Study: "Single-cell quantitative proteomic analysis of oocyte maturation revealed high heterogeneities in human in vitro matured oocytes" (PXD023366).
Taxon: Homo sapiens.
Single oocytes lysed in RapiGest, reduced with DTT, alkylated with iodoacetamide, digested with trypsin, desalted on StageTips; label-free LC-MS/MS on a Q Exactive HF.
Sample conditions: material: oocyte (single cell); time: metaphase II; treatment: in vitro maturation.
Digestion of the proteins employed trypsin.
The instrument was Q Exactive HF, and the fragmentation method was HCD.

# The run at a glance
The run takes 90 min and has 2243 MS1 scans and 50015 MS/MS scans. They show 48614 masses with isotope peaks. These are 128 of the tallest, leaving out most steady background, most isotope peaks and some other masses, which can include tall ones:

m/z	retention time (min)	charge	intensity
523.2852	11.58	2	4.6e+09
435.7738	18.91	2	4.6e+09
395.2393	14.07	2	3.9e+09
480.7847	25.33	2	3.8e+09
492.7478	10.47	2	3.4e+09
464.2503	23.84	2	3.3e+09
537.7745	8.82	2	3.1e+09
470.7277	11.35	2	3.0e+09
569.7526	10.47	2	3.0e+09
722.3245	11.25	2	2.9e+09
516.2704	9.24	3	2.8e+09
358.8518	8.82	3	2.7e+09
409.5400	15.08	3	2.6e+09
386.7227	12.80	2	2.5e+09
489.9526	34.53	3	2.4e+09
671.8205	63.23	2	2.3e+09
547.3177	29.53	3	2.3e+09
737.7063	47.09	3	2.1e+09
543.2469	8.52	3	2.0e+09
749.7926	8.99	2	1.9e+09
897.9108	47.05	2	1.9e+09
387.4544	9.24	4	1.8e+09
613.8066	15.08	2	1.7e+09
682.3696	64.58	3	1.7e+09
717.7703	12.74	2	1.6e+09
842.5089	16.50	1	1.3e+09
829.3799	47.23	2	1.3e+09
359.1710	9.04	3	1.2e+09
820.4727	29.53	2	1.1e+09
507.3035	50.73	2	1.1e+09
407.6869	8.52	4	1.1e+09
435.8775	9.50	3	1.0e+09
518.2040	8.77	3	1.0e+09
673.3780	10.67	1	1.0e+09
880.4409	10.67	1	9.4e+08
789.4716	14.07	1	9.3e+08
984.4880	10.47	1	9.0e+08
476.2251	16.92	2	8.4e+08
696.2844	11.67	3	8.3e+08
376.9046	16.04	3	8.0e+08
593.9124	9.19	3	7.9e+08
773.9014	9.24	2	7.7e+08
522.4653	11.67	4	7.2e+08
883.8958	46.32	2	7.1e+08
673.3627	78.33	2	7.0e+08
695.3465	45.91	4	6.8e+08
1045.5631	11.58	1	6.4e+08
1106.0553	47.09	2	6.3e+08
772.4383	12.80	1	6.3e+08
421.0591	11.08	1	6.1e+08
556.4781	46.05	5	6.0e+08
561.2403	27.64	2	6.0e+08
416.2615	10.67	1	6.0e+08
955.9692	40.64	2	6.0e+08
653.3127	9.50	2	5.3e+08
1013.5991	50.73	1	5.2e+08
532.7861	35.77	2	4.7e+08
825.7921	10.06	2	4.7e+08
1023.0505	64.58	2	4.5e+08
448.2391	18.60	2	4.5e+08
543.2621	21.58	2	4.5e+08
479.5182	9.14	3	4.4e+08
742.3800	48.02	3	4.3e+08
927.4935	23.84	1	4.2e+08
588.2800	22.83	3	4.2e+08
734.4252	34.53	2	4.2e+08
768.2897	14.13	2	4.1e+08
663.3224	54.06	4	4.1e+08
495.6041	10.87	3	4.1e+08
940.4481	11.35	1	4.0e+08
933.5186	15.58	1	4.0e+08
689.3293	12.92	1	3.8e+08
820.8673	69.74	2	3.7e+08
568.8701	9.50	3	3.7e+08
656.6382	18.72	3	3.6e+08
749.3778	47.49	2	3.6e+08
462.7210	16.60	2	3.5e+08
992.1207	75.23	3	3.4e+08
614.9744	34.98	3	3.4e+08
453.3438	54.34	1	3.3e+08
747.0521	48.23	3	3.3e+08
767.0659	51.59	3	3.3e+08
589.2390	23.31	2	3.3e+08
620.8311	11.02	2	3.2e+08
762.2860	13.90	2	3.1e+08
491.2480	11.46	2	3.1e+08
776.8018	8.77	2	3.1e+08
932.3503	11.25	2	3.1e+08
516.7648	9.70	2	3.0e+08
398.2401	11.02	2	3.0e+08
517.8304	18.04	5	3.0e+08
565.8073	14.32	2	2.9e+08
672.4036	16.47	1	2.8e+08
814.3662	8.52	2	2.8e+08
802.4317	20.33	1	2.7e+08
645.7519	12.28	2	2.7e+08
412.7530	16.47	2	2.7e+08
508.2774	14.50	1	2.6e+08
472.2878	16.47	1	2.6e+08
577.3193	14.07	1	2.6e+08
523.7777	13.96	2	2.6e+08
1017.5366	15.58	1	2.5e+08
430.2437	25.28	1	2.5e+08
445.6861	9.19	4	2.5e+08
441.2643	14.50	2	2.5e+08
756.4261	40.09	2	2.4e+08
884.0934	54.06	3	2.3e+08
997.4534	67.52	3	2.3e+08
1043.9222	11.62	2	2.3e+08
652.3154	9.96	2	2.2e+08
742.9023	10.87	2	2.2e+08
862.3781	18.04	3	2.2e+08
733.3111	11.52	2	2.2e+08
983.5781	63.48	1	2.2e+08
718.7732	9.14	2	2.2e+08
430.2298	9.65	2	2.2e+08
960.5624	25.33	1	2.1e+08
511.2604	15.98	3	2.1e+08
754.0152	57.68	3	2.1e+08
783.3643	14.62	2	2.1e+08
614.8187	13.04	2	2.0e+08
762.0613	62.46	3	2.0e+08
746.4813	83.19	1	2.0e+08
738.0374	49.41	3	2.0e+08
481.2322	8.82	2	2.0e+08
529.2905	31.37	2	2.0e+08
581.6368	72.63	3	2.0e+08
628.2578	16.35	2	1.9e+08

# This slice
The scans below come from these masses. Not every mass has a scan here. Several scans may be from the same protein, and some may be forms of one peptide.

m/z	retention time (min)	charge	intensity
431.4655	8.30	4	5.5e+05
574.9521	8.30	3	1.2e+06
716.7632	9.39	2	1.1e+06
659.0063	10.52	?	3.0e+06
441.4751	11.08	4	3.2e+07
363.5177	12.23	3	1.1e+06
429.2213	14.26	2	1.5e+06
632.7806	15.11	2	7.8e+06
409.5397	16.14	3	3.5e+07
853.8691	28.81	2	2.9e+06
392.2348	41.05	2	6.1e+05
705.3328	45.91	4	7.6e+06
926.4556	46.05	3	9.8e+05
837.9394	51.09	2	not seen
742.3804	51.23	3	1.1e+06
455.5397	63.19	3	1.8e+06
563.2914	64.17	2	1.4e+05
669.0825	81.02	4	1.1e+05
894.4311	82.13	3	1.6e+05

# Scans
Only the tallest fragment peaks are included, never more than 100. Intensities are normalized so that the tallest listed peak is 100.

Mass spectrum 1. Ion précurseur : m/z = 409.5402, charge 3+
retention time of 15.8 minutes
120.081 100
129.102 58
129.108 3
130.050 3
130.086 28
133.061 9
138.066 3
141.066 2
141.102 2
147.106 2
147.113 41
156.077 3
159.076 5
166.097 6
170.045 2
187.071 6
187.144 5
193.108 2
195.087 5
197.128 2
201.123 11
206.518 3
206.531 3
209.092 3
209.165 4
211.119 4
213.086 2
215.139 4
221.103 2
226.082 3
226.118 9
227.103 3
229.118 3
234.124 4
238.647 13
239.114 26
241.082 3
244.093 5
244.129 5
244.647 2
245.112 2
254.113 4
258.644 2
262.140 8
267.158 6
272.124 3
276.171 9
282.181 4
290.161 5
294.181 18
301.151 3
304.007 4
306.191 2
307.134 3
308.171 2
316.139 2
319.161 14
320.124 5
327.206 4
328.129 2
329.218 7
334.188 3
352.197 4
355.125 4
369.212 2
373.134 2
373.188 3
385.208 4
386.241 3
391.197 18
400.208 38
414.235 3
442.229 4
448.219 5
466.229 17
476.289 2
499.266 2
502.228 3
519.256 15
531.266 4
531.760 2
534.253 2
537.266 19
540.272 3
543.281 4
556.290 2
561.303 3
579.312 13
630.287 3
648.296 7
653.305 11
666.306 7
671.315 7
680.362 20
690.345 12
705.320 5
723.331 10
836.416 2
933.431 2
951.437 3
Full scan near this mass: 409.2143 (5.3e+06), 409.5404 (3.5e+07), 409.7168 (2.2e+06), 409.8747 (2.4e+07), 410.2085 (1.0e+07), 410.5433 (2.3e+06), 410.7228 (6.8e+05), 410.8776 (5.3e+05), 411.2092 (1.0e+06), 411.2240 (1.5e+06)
Rank 1: FKDLGEENFK
Est. probability: 0.99
Source protein: Albumin (ALB, P02768)
Marked peaks: {"120.08": "imm F", "129.10": "y1-H2O", "130.09": "y1-NH3", "147.11": "y1", "159.08": "internal-GE-CO", "187.07": "internal-GE", "201.12": "internal-DL-CO", "226.08": "internal-EN-H2O", "229.12": "internal-DL", "244.09": "internal-EN", "244.13": "b4-NH3^2", "276.17": "b2", "294.18": "y2", "355.13": "internal-EEN-H2O", "373.13": "internal-EEN", "373.19": "b3-H2O", "391.20": "b3", "414.24": "internal-KDLG", "519.26": "y4-H2O", "531.27": "y9-H2O^2", "531.76": "y9-NH3^2", "537.27": "y4", "540.27": "y9^2", "561.30": "b5", "648.30": "y5-H2O", "666.31": "y5", "690.35": "b6", "705.32": "y6-H2O", "723.33": "y6", "836.42": "y7", "933.43": "b8", "951.44": "y8"}

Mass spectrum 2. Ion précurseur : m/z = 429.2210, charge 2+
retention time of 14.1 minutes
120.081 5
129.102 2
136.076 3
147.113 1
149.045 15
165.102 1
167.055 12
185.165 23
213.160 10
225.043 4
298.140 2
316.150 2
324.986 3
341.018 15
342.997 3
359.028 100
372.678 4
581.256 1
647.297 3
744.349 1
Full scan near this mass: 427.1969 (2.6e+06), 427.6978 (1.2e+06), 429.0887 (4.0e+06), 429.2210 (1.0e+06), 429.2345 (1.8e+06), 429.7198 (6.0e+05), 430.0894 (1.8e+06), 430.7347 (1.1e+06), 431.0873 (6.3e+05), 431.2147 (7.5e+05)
Rank 1: IPPC[Carbamidomethyl]GWK
Est. probability: 0.90
Source protein: Ubiquitin carboxyl-terminal hydrolase 5 (USP5, P45974)
Marked peaks: {"129.10": "y1-H2O", "147.11": "y1", "372.68": "y6^2", "647.30": "y5", "744.35": "y6"}

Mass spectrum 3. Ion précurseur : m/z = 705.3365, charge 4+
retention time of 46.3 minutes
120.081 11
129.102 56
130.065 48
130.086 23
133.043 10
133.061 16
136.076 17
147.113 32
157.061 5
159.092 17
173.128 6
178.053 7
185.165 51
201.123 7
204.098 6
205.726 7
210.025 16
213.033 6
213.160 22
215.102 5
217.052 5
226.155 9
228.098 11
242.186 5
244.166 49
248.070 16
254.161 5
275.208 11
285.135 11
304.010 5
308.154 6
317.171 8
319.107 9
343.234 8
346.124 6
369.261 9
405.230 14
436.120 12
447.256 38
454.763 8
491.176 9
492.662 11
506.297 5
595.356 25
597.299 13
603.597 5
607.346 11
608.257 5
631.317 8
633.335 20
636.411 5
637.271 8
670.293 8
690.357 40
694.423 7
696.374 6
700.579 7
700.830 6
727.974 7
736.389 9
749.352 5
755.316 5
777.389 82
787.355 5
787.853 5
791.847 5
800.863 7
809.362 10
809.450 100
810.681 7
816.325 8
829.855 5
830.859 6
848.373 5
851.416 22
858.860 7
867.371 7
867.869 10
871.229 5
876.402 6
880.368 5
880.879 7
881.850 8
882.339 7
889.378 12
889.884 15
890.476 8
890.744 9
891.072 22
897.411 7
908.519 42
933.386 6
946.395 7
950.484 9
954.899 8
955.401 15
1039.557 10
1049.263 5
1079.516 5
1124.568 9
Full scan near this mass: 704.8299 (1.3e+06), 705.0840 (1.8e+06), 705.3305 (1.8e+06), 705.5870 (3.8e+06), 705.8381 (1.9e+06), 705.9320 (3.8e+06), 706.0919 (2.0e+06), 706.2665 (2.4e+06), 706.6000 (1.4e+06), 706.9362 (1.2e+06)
Rank 1: LVRPEVDVM[Oxidation]C[Carbamidomethyl]TAFHDNEETFLKK, carrying an aluminium ion in place of three protons (+23.958 Da) at an undetermined site
Est. probability: 0.35
Source protein: Albumin (ALB, P02768), if the peptide is right
Marked peaks: {"120.08": "imm F", "129.10": "y1-H2O", "130.09": "y1-NH3", "133.04": "imm C(cam)", "147.11": "y1", "185.17": "a2", "213.16": "b2", "275.21": "y2", "369.26": "b3", "405.23": "b7^2", "454.76": "b8^2", "595.36": "b5", "636.41": "y5", "694.42": "b6", "700.83": "precursor-H2O^4", "809.45": "b7", "908.52": "b8"}

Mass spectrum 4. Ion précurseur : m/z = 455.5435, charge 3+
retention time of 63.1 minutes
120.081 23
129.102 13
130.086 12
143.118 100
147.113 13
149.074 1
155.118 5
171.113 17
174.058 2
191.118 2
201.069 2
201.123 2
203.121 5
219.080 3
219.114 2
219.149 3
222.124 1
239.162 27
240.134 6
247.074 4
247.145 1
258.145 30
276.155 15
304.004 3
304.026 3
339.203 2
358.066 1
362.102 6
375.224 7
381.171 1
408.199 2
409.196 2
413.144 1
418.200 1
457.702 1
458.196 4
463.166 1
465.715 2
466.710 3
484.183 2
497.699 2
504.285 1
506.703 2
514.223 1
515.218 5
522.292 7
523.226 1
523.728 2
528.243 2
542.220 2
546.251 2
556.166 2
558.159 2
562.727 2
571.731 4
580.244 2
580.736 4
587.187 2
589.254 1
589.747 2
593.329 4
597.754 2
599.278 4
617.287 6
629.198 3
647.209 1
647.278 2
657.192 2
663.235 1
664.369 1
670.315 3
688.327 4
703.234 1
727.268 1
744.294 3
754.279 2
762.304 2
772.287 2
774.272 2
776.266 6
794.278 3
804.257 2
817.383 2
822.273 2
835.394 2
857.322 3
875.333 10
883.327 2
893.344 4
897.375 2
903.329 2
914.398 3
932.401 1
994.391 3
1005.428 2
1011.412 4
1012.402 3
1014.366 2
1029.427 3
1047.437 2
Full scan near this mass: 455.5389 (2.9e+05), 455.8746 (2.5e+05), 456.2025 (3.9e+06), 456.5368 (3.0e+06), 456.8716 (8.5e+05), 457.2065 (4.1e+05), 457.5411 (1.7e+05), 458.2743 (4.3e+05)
Rank 1: AVMDDFAAFVEK with a sodium ion in place of a proton (+21.982 Da); the site is not settled
Est. probability: 0.90
Source protein: Albumin (ALB, P02768)
Marked peaks: {"120.08": "imm F", "129.10": "y1-H2O", "130.09": "y1-NH3", "143.12": "a2", "147.11": "y1", "171.11": "b2", "191.12": "internal-FA-CO", "219.11": "internal-FA", "219.15": "internal-FV-CO", "247.15": "internal-FV", "258.15": "y2-H2O", "276.16": "y2", "375.22": "y3", "504.29": "y4-H2O", "522.29": "y4", "523.73": "y9-NH3^2", "593.33": "y5", "597.75": "y10^2", "664.37": "y6", "744.29": "a7", "754.28": "b7-H2O", "772.29": "b7"}

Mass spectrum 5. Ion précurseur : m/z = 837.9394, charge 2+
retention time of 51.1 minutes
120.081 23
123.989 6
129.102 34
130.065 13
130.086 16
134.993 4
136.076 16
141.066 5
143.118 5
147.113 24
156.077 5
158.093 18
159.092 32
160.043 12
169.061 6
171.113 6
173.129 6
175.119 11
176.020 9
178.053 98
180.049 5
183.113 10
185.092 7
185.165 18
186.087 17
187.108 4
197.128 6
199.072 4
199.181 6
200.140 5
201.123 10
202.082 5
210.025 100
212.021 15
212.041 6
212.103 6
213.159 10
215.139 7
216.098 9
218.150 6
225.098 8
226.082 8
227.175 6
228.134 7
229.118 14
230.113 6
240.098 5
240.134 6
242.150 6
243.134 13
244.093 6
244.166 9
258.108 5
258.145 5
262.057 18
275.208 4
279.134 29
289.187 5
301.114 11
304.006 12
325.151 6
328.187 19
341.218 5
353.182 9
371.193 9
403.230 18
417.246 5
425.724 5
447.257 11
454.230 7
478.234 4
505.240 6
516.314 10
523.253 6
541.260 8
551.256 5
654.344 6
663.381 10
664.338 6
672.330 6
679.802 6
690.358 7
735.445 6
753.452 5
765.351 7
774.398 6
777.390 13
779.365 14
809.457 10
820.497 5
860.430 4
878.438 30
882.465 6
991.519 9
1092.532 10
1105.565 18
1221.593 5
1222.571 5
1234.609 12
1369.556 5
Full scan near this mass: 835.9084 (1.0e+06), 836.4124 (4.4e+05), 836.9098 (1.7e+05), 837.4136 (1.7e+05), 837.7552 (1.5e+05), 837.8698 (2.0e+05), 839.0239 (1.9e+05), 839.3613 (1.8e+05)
Rank 1: IEVLEGNEQFINAAK
Est. probability: 0.90
Source protein: Serine protease 1 (PRSS1, P07477) (or a close relative)
Marked peaks: {"120.08": "imm F", "129.10": "y1-H2O", "130.09": "y1-NH3", "147.11": "y1", "200.14": "y2-H2O", "201.12": "y2-NH3", "215.14": "a2", "218.15": "y2", "243.13": "b2", "289.19": "y3", "403.23": "y4", "516.31": "y5", "663.38": "y6"}

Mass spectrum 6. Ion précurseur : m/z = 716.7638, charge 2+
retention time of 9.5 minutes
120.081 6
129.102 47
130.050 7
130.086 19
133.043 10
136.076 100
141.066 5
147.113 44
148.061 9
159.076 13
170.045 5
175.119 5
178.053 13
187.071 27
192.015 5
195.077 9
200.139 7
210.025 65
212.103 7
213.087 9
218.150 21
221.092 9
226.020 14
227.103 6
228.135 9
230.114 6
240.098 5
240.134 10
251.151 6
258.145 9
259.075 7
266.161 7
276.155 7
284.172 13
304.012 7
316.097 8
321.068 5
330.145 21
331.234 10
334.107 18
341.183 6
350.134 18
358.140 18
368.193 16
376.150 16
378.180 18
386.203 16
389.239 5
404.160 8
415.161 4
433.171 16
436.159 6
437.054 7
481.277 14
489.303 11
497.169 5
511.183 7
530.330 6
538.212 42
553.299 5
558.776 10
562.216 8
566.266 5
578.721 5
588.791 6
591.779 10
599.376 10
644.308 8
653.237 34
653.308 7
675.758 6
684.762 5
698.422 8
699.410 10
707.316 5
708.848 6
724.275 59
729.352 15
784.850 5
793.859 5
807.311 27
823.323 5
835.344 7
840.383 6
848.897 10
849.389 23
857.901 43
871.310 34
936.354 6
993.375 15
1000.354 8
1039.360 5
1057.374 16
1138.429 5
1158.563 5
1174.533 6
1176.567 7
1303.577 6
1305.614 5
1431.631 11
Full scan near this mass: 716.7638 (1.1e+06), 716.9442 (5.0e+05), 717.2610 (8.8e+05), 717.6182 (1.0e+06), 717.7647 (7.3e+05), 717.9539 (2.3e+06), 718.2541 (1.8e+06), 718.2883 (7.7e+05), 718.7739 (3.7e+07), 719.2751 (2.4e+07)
Rank 1: ET[Dehydrated]YGEM[Oxidation]ADC[Carbamidomethyl]C[Carbamidomethyl]AK
Est. probability: 0.50
Alternatives: E[Dehydrated]TYGEM[Oxidation]ADC[Carbamidomethyl]C[Carbamidomethyl]AK (0.35)
Source protein: Albumin (ALB, P02768)
Marked peaks (first sequence): {"129.10": "y1-H2O", "130.09": "y1-NH3", "133.04": "imm C(cam)", "136.08": "imm Y", "147.11": "y1", "195.08": "b2-H2O", "200.14": "y2-H2O", "213.09": "b2", "218.15": "y2", "316.10": "internal-GEM[Oxidation]-H2O", "334.11": "internal-GEM[Oxidation]", "350.13": "internal-YGE", "358.14": "b3-H2O", "376.15": "b3", "378.18": "y3", "404.16": "y7-CH4SO^2", "415.16": "b4-H2O", "433.17": "b4", "436.16": "y7^2", "497.17": "internal-YGEM[Oxidation]", "538.21": "y4", "562.22": "b5", "653.24": "y5", "684.76": "precursor-CH4SO^2", "724.28": "y6", "807.31": "y7-CH4SO", "871.31": "y7", "936.35": "y8-CH4SO", "993.38": "y9-CH4SO", "1000.35": "y8", "1039.36": "y9-H2O", "1057.37": "y9"}

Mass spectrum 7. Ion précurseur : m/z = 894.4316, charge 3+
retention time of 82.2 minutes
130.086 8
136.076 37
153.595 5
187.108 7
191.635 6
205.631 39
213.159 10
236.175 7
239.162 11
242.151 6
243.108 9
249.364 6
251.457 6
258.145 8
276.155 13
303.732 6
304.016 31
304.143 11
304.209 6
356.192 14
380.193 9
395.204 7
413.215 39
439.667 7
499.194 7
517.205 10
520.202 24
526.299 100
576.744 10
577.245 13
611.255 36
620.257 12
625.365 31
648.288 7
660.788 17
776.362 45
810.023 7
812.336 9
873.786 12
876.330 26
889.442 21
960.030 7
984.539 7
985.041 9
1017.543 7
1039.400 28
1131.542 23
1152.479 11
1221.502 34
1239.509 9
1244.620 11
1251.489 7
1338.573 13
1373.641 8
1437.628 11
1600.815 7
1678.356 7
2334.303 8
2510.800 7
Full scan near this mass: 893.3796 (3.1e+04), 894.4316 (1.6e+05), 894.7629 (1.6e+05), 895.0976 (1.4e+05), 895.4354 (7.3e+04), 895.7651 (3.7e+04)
Rank 1: RM[Oxidation]PC[Carbamidomethyl]AEDYLSVVLNQLC[Trioxidation]VLHEK
Est. probability: 0.90
Source protein: Albumin (ALB, P02768)
Marked peaks: {"130.09": "y1-NH3", "136.08": "imm Y", "187.11": "internal-SV", "213.16": "internal-VL", "242.15": "internal-QL", "243.11": "internal-NQ", "258.15": "y2-H2O", "276.16": "y2", "304.14": "b2", "356.19": "internal-LNQ", "380.19": "internal-LHE", "395.20": "y3-H2O", "413.22": "y3", "520.20": "b8^2", "526.30": "y4", "576.74": "b9^2", "577.25": "b9^2 iso1", "611.26": "b10-H2O^2", "620.26": "b10^2", "625.37": "y5", "660.79": "b11-H2O^2", "776.36": "y6", "812.34": "b7-CH4SO", "876.33": "b7", "889.44": "y7", "1039.40": "b8", "1131.54": "y9", "1152.48": "b9", "1221.50": "b10-H2O", "1239.51": "b10", "1244.62": "y10", "1338.57": "b11", "1373.64": "b12-CH4SO", "1437.63": "b12"}

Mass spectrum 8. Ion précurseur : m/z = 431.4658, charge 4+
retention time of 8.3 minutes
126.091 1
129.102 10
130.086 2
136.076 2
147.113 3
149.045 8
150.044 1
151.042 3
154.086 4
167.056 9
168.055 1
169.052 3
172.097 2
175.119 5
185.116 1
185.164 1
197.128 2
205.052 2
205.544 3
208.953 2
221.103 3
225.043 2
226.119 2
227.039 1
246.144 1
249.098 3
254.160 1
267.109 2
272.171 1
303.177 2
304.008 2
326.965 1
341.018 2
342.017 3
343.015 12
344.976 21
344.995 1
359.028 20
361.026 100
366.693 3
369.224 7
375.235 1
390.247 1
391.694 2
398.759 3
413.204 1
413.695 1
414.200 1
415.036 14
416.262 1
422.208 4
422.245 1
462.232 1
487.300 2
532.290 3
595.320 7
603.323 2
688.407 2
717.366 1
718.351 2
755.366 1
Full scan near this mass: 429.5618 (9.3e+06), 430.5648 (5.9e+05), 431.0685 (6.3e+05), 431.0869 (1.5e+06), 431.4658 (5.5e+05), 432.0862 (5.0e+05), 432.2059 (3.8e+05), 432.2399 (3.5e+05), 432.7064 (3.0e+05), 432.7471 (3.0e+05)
Rank 1: RPKEEDPATGTGDPPR
Est. probability: 0.90
Source protein: Ubiquitin carboxyl-terminal hydrolase 5 (USP5, P45974)
Marked peaks: {"175.12": "y1", "185.12": "y3^2", "254.16": "b2", "272.17": "y2", "369.22": "y3", "391.69": "y8-H2O^2", "462.23": "b8^2", "755.37": "b6"}

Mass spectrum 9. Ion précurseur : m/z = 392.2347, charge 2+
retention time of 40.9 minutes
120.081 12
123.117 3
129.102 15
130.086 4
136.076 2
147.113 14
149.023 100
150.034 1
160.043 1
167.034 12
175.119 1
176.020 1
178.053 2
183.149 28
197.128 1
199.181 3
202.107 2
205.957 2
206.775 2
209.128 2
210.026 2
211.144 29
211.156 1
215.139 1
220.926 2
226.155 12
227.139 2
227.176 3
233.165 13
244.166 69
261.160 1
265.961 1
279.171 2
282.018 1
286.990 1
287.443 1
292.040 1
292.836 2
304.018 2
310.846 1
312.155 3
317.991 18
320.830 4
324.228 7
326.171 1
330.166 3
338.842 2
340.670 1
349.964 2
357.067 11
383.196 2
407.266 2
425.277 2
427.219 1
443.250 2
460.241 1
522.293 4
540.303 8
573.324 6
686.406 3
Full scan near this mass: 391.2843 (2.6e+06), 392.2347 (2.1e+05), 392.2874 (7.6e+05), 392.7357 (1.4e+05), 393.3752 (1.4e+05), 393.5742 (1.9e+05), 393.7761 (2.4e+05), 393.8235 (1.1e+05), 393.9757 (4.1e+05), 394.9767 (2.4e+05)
Rank 1: PLLTDPK
Est. probability: 0.99
Source protein: Epoxide hydrolase 1 (EPHX1, P07099)
Marked peaks: {"129.10": "y1-H2O", "130.09": "y1-NH3", "147.11": "y1", "183.15": "a2", "197.13": "internal-LT-H2O", "199.18": "internal-LL-CO", "211.14": "b2", "215.14": "internal-LT", "226.16": "y2-H2O", "227.14": "y2-NH3", "227.18": "internal-LL", "244.17": "y2", "312.16": "internal-LTD-H2O", "324.23": "b3", "330.17": "internal-LTD", "407.27": "b4-H2O", "425.28": "b4", "427.22": "internal-LTDP", "443.25": "internal-LLTD", "460.24": "y4", "522.29": "b5-H2O", "540.30": "b5", "573.32": "y5", "686.41": "y6"}

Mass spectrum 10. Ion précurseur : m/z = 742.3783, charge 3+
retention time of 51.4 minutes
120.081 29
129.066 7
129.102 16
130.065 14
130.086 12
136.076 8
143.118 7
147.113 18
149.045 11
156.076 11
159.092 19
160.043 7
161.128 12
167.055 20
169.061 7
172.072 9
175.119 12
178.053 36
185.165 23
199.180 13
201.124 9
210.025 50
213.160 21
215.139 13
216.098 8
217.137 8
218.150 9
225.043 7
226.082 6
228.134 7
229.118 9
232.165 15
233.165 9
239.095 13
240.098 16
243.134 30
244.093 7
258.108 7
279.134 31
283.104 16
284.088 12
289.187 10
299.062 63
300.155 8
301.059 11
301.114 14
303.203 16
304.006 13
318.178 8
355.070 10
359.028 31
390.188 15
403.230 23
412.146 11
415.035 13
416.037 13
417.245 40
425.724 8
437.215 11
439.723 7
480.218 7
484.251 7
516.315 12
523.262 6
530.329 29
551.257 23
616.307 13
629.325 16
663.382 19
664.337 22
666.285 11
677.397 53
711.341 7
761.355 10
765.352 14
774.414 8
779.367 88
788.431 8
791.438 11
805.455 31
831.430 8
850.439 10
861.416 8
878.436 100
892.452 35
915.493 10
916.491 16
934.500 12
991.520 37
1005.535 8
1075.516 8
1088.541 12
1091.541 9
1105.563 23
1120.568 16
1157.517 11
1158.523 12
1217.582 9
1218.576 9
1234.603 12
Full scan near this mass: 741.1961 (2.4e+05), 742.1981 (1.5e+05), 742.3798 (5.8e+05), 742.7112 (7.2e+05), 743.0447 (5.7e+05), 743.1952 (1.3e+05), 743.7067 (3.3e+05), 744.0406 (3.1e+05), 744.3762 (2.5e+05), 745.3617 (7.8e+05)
Compared with scan 5, this peptide measures about 550.25 Da heavier. The peaks in common include scan 5's y1, y2, y3, y4, y5 and y6.
Rank 1: LGEHNIEVLEGNEQFINAAK
Est. probability: 0.99
Source protein: Serine protease 1 (PRSS1, P07477) (or a close relative)
Marked peaks: {"120.08": "imm F", "129.10": "y1-H2O", "130.09": "y1-NH3", "143.12": "a2", "147.11": "y1", "201.12": "y2-NH3", "218.15": "y2", "289.19": "y3", "300.16": "b3", "403.23": "y4", "437.22": "b4", "516.32": "y5", "523.26": "a5", "551.26": "b5", "663.38": "y6", "664.34": "b6", "774.41": "y7-NH3", "791.44": "y7", "892.45": "b8", "1005.54": "b9", "1091.54": "y10"}

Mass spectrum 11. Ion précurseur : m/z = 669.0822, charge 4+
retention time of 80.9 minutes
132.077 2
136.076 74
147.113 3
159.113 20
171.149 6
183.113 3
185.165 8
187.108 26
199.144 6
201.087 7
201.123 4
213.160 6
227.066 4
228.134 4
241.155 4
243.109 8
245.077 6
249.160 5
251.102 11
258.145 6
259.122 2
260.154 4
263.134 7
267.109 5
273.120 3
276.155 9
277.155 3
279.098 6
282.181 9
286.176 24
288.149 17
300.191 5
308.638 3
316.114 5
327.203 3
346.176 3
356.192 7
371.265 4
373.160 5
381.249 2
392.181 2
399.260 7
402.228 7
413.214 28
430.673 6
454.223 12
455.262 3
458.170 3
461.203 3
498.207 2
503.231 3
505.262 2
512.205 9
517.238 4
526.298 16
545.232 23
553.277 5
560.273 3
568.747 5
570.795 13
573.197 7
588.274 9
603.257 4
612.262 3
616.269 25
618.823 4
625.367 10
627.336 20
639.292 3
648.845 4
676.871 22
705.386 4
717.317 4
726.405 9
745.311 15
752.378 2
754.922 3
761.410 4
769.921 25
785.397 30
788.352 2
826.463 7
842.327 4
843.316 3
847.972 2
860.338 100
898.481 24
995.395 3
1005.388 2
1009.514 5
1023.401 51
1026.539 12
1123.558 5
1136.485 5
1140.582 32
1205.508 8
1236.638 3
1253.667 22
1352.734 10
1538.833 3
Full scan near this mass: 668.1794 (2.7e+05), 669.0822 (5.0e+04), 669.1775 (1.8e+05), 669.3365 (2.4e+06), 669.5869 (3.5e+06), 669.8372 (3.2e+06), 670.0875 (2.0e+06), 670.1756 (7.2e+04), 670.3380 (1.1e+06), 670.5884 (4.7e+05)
Rank 1: unidentified

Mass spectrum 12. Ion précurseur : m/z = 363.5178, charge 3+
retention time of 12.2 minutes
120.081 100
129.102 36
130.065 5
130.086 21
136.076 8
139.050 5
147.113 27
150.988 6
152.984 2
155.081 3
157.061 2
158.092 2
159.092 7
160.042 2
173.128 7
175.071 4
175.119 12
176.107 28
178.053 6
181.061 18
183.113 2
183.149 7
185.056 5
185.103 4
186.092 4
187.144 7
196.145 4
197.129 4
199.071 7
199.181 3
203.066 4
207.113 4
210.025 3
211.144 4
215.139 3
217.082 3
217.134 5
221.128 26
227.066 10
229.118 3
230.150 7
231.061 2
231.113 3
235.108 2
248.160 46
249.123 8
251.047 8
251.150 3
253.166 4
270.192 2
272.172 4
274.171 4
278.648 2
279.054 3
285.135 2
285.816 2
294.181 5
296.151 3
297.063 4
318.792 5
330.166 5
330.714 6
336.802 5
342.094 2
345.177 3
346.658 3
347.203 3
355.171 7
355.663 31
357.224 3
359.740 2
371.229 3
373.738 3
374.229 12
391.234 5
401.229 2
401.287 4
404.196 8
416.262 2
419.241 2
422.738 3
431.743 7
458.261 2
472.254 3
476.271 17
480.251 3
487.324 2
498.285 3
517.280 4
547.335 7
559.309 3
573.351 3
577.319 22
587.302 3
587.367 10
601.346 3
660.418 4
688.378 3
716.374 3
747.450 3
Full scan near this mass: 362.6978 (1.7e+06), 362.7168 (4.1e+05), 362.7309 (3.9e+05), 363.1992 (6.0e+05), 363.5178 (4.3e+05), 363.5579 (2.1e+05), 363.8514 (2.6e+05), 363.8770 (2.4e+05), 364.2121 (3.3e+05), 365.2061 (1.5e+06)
Rank 1: ED[Dehydrated]DSIRPFK
Est. probability: 0.50
Alternatives: EDD[Dehydrated]SIRPFK (0.30); E[Dehydrated]DDSIRPFK (0.05)
Source protein: Epoxide hydrolase 1 (EPHX1, P07099)
Marked peaks (first sequence): {"120.08": "imm F", "129.10": "y1-H2O", "130.09": "y1-NH3", "147.11": "y1", "199.07": "a2", "227.07": "b2", "274.17": "y4^2", "294.18": "y2", "330.71": "y5^2", "342.09": "b3", "357.22": "internal-SIR", "374.23": "y6^2", "391.23": "y3", "401.23": "internal-RPF", "422.74": "y7-H2O^2", "431.74": "y7^2", "472.25": "internal-DSIR", "480.25": "y8^2", "547.34": "y4", "660.42": "y5", "747.45": "y6"}

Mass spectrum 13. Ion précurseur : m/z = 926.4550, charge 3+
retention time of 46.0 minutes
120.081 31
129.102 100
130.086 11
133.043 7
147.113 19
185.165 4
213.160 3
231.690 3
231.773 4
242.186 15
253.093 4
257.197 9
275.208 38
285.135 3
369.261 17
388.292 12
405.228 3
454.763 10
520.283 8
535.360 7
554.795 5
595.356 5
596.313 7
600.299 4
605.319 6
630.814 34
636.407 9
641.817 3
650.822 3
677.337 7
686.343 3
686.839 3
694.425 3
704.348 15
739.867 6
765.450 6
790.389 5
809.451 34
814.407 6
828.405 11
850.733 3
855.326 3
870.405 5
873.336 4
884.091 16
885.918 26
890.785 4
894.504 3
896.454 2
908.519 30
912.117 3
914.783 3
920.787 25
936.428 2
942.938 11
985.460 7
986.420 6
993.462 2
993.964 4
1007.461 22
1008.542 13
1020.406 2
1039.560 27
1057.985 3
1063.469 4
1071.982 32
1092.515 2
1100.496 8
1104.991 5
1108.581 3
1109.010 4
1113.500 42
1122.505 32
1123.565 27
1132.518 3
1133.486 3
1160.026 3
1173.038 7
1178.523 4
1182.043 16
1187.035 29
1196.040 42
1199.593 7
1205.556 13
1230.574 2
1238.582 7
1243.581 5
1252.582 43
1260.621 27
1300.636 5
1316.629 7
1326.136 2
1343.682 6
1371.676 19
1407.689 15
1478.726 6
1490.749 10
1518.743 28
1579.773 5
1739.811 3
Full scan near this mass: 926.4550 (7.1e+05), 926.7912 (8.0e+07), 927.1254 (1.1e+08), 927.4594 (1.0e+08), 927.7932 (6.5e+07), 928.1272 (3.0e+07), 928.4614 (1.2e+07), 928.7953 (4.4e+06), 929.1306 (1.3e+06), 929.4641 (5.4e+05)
Rank 1: no confident match

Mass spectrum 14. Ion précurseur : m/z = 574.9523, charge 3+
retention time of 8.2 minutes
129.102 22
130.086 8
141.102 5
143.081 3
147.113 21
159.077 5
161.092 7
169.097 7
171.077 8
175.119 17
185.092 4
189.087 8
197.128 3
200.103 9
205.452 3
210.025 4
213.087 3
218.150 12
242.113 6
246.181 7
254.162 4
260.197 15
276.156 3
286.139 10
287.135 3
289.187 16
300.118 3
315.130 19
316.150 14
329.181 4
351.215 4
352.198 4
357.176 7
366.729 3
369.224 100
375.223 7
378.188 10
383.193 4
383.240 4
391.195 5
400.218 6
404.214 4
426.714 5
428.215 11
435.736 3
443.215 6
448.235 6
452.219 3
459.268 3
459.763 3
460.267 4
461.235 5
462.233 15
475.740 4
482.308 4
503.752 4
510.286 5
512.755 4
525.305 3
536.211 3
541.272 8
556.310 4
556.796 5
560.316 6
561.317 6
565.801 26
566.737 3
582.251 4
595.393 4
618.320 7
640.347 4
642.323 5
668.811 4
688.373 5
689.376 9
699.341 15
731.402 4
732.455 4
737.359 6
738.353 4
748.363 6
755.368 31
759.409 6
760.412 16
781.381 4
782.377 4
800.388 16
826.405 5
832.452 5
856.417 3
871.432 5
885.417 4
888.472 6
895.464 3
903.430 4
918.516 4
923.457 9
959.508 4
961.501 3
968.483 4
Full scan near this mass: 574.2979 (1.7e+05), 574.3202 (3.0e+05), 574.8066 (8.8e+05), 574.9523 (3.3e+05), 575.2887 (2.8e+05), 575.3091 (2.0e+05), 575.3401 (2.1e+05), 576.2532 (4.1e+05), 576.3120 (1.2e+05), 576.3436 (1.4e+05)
The same neutral mass as scan 8, at another charge and at about the same time. Shared peaks include scan 8's b2, b6, b8^2, y1 and y3.
Rank 1: RPKEEDPATGTGDPPR
Est. probability: 0.99
Source protein: Ubiquitin carboxyl-terminal hydrolase 5 (USP5, P45974)
Marked peaks: {"175.12": "y1", "254.16": "b2", "351.22": "y3-H2O", "352.20": "y3-NH3", "369.22": "y3", "378.19": "b6^2", "426.71": "b7^2", "428.22": "internal-PATGT", "462.23": "b8^2", "475.74": "y10-H2O^2", "503.75": "b9-H2O^2", "512.76": "b9^2", "541.27": "y5", "640.35": "b5", "642.32": "y6", "668.81": "b13-H2O^2", "699.34": "y7", "737.36": "b6-H2O", "755.37": "b6", "782.38": "y8-H2O", "800.39": "y8", "871.43": "y9", "895.46": "a8", "923.46": "b8", "968.48": "y10"}

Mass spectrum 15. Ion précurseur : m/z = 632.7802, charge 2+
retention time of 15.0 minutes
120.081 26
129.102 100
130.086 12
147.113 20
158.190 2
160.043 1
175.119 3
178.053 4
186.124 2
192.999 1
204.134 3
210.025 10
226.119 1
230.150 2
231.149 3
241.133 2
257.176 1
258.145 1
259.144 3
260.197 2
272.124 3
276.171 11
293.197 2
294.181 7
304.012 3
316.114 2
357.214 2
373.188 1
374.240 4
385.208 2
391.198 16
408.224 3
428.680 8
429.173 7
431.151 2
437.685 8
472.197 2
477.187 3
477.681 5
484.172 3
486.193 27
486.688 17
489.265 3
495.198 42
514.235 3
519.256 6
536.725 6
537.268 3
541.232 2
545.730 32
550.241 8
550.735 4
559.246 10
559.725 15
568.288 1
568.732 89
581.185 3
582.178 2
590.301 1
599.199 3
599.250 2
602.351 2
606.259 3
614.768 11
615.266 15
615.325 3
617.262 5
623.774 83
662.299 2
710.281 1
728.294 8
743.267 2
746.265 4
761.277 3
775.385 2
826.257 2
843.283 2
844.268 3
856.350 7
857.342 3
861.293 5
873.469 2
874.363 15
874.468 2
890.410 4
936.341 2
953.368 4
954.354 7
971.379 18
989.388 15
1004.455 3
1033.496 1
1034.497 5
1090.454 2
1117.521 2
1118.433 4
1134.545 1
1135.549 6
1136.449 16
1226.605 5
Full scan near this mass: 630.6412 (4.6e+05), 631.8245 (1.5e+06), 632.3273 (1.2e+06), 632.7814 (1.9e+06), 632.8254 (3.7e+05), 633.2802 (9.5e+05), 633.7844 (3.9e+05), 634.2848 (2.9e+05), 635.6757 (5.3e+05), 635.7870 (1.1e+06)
Rank 1: not identified

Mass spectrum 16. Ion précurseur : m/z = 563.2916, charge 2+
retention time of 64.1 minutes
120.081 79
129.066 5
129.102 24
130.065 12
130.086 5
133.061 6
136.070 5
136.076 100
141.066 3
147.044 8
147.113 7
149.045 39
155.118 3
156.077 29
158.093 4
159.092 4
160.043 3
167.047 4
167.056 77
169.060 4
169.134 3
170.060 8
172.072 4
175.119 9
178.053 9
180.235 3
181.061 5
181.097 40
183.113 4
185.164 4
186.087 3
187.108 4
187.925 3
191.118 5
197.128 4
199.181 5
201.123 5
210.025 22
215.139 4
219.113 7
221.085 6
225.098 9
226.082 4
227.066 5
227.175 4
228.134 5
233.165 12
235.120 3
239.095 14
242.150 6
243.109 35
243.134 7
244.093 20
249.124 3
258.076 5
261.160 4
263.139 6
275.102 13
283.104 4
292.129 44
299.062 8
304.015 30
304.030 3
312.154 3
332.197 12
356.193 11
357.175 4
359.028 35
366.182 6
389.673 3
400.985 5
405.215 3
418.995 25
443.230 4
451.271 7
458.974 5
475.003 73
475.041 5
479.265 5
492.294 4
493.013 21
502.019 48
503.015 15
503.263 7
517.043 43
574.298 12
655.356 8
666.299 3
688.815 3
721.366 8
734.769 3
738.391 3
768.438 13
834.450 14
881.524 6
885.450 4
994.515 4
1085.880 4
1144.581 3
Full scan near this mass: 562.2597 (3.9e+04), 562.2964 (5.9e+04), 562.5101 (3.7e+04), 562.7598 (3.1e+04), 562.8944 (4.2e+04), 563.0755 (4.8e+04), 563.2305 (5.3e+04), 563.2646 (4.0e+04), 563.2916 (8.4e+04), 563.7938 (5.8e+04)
Rank 1: YQLFAFISH
Est. probability: 0.99
Source protein: Ubiquitin carboxyl-terminal hydrolase 5 (USP5, P45974)
Marked peaks: {"120.08": "imm F", "136.08": "imm Y", "156.08": "y1", "225.10": "y2-H2O", "243.11": "y2", "275.10": "b2-NH3", "292.13": "b2", "332.20": "internal-LFA", "356.19": "y3", "366.18": "internal-FAF", "405.22": "b3", "479.27": "internal-LFAF", "503.26": "y4", "574.30": "y5", "721.37": "y6", "834.45": "y7"}

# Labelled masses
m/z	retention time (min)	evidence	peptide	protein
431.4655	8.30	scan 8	RPKEEDPATGTGDPPR	USP5
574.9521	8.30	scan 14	RPKEEDPATGTGDPPR	USP5
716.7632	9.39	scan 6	ET[Dehydrated]YGEM[Oxidation]ADC[Carbamidomethyl]C[Carbamidomethyl]AK (site uncertain)	ALB
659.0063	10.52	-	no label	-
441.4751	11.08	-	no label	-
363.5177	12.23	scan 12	ED[Dehydrated]DSIRPFK (site uncertain)	EPHX1
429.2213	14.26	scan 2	IPPC[Carbamidomethyl]GWK	USP5
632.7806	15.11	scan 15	no label	-
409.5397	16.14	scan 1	FKDLGEENFK	ALB
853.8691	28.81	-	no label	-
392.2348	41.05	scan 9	PLLTDPK	EPHX1
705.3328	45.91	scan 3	LVRPEVDVM[Oxidation]C[Carbamidomethyl]TAFHDNEETFLKK + an aluminium ion in place of three protons (+23.958 Da) (site open) (only a guess)	ALB, if the peptide is right
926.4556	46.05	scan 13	no label	-
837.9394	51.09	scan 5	IEVLEGNEQFINAAK	PRSS1 (or a close relative)
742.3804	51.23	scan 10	LGEHNIEVLEGNEQFINAAK	PRSS1 (or a close relative)
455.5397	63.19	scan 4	AVMDDFAAFVEK plus a sodium ion in place of a proton (+21.982 Da), site not determined	ALB
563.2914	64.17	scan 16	YQLFAFISH	USP5
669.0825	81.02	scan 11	no label	-
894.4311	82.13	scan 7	RM[Oxidation]PC[Carbamidomethyl]AEDYLSVVLNQLC[Trioxidation]VLHEK	ALB

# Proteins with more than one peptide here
- Scans 1, 4, 6 and 7: 4 peptides of Albumin (ALB, P02768). These scans cover residues 35-44, 106-117, 469-490 and 570-581 of its 609 residues. Scan 3 may belong here too.
- Scans 2, 8, 14 and 16: 3 peptides of Ubiquitin carboxyl-terminal hydrolase 5 (USP5, P45974). These scans cover residues 78-93, 192-198 and 801-809 of its 858 residues.
- Scans 5 and 10: 2 peptides of Serine protease 1 (PRSS1, P07477). These scans cover residues 73-92 of its 247 residues. Each could also come from a close relative.
- Scans 9 and 12: 2 peptides of Epoxide hydrolase 1 (EPHX1, P07099). These scans cover residues 44-52 and 162-168 of its 455 residues.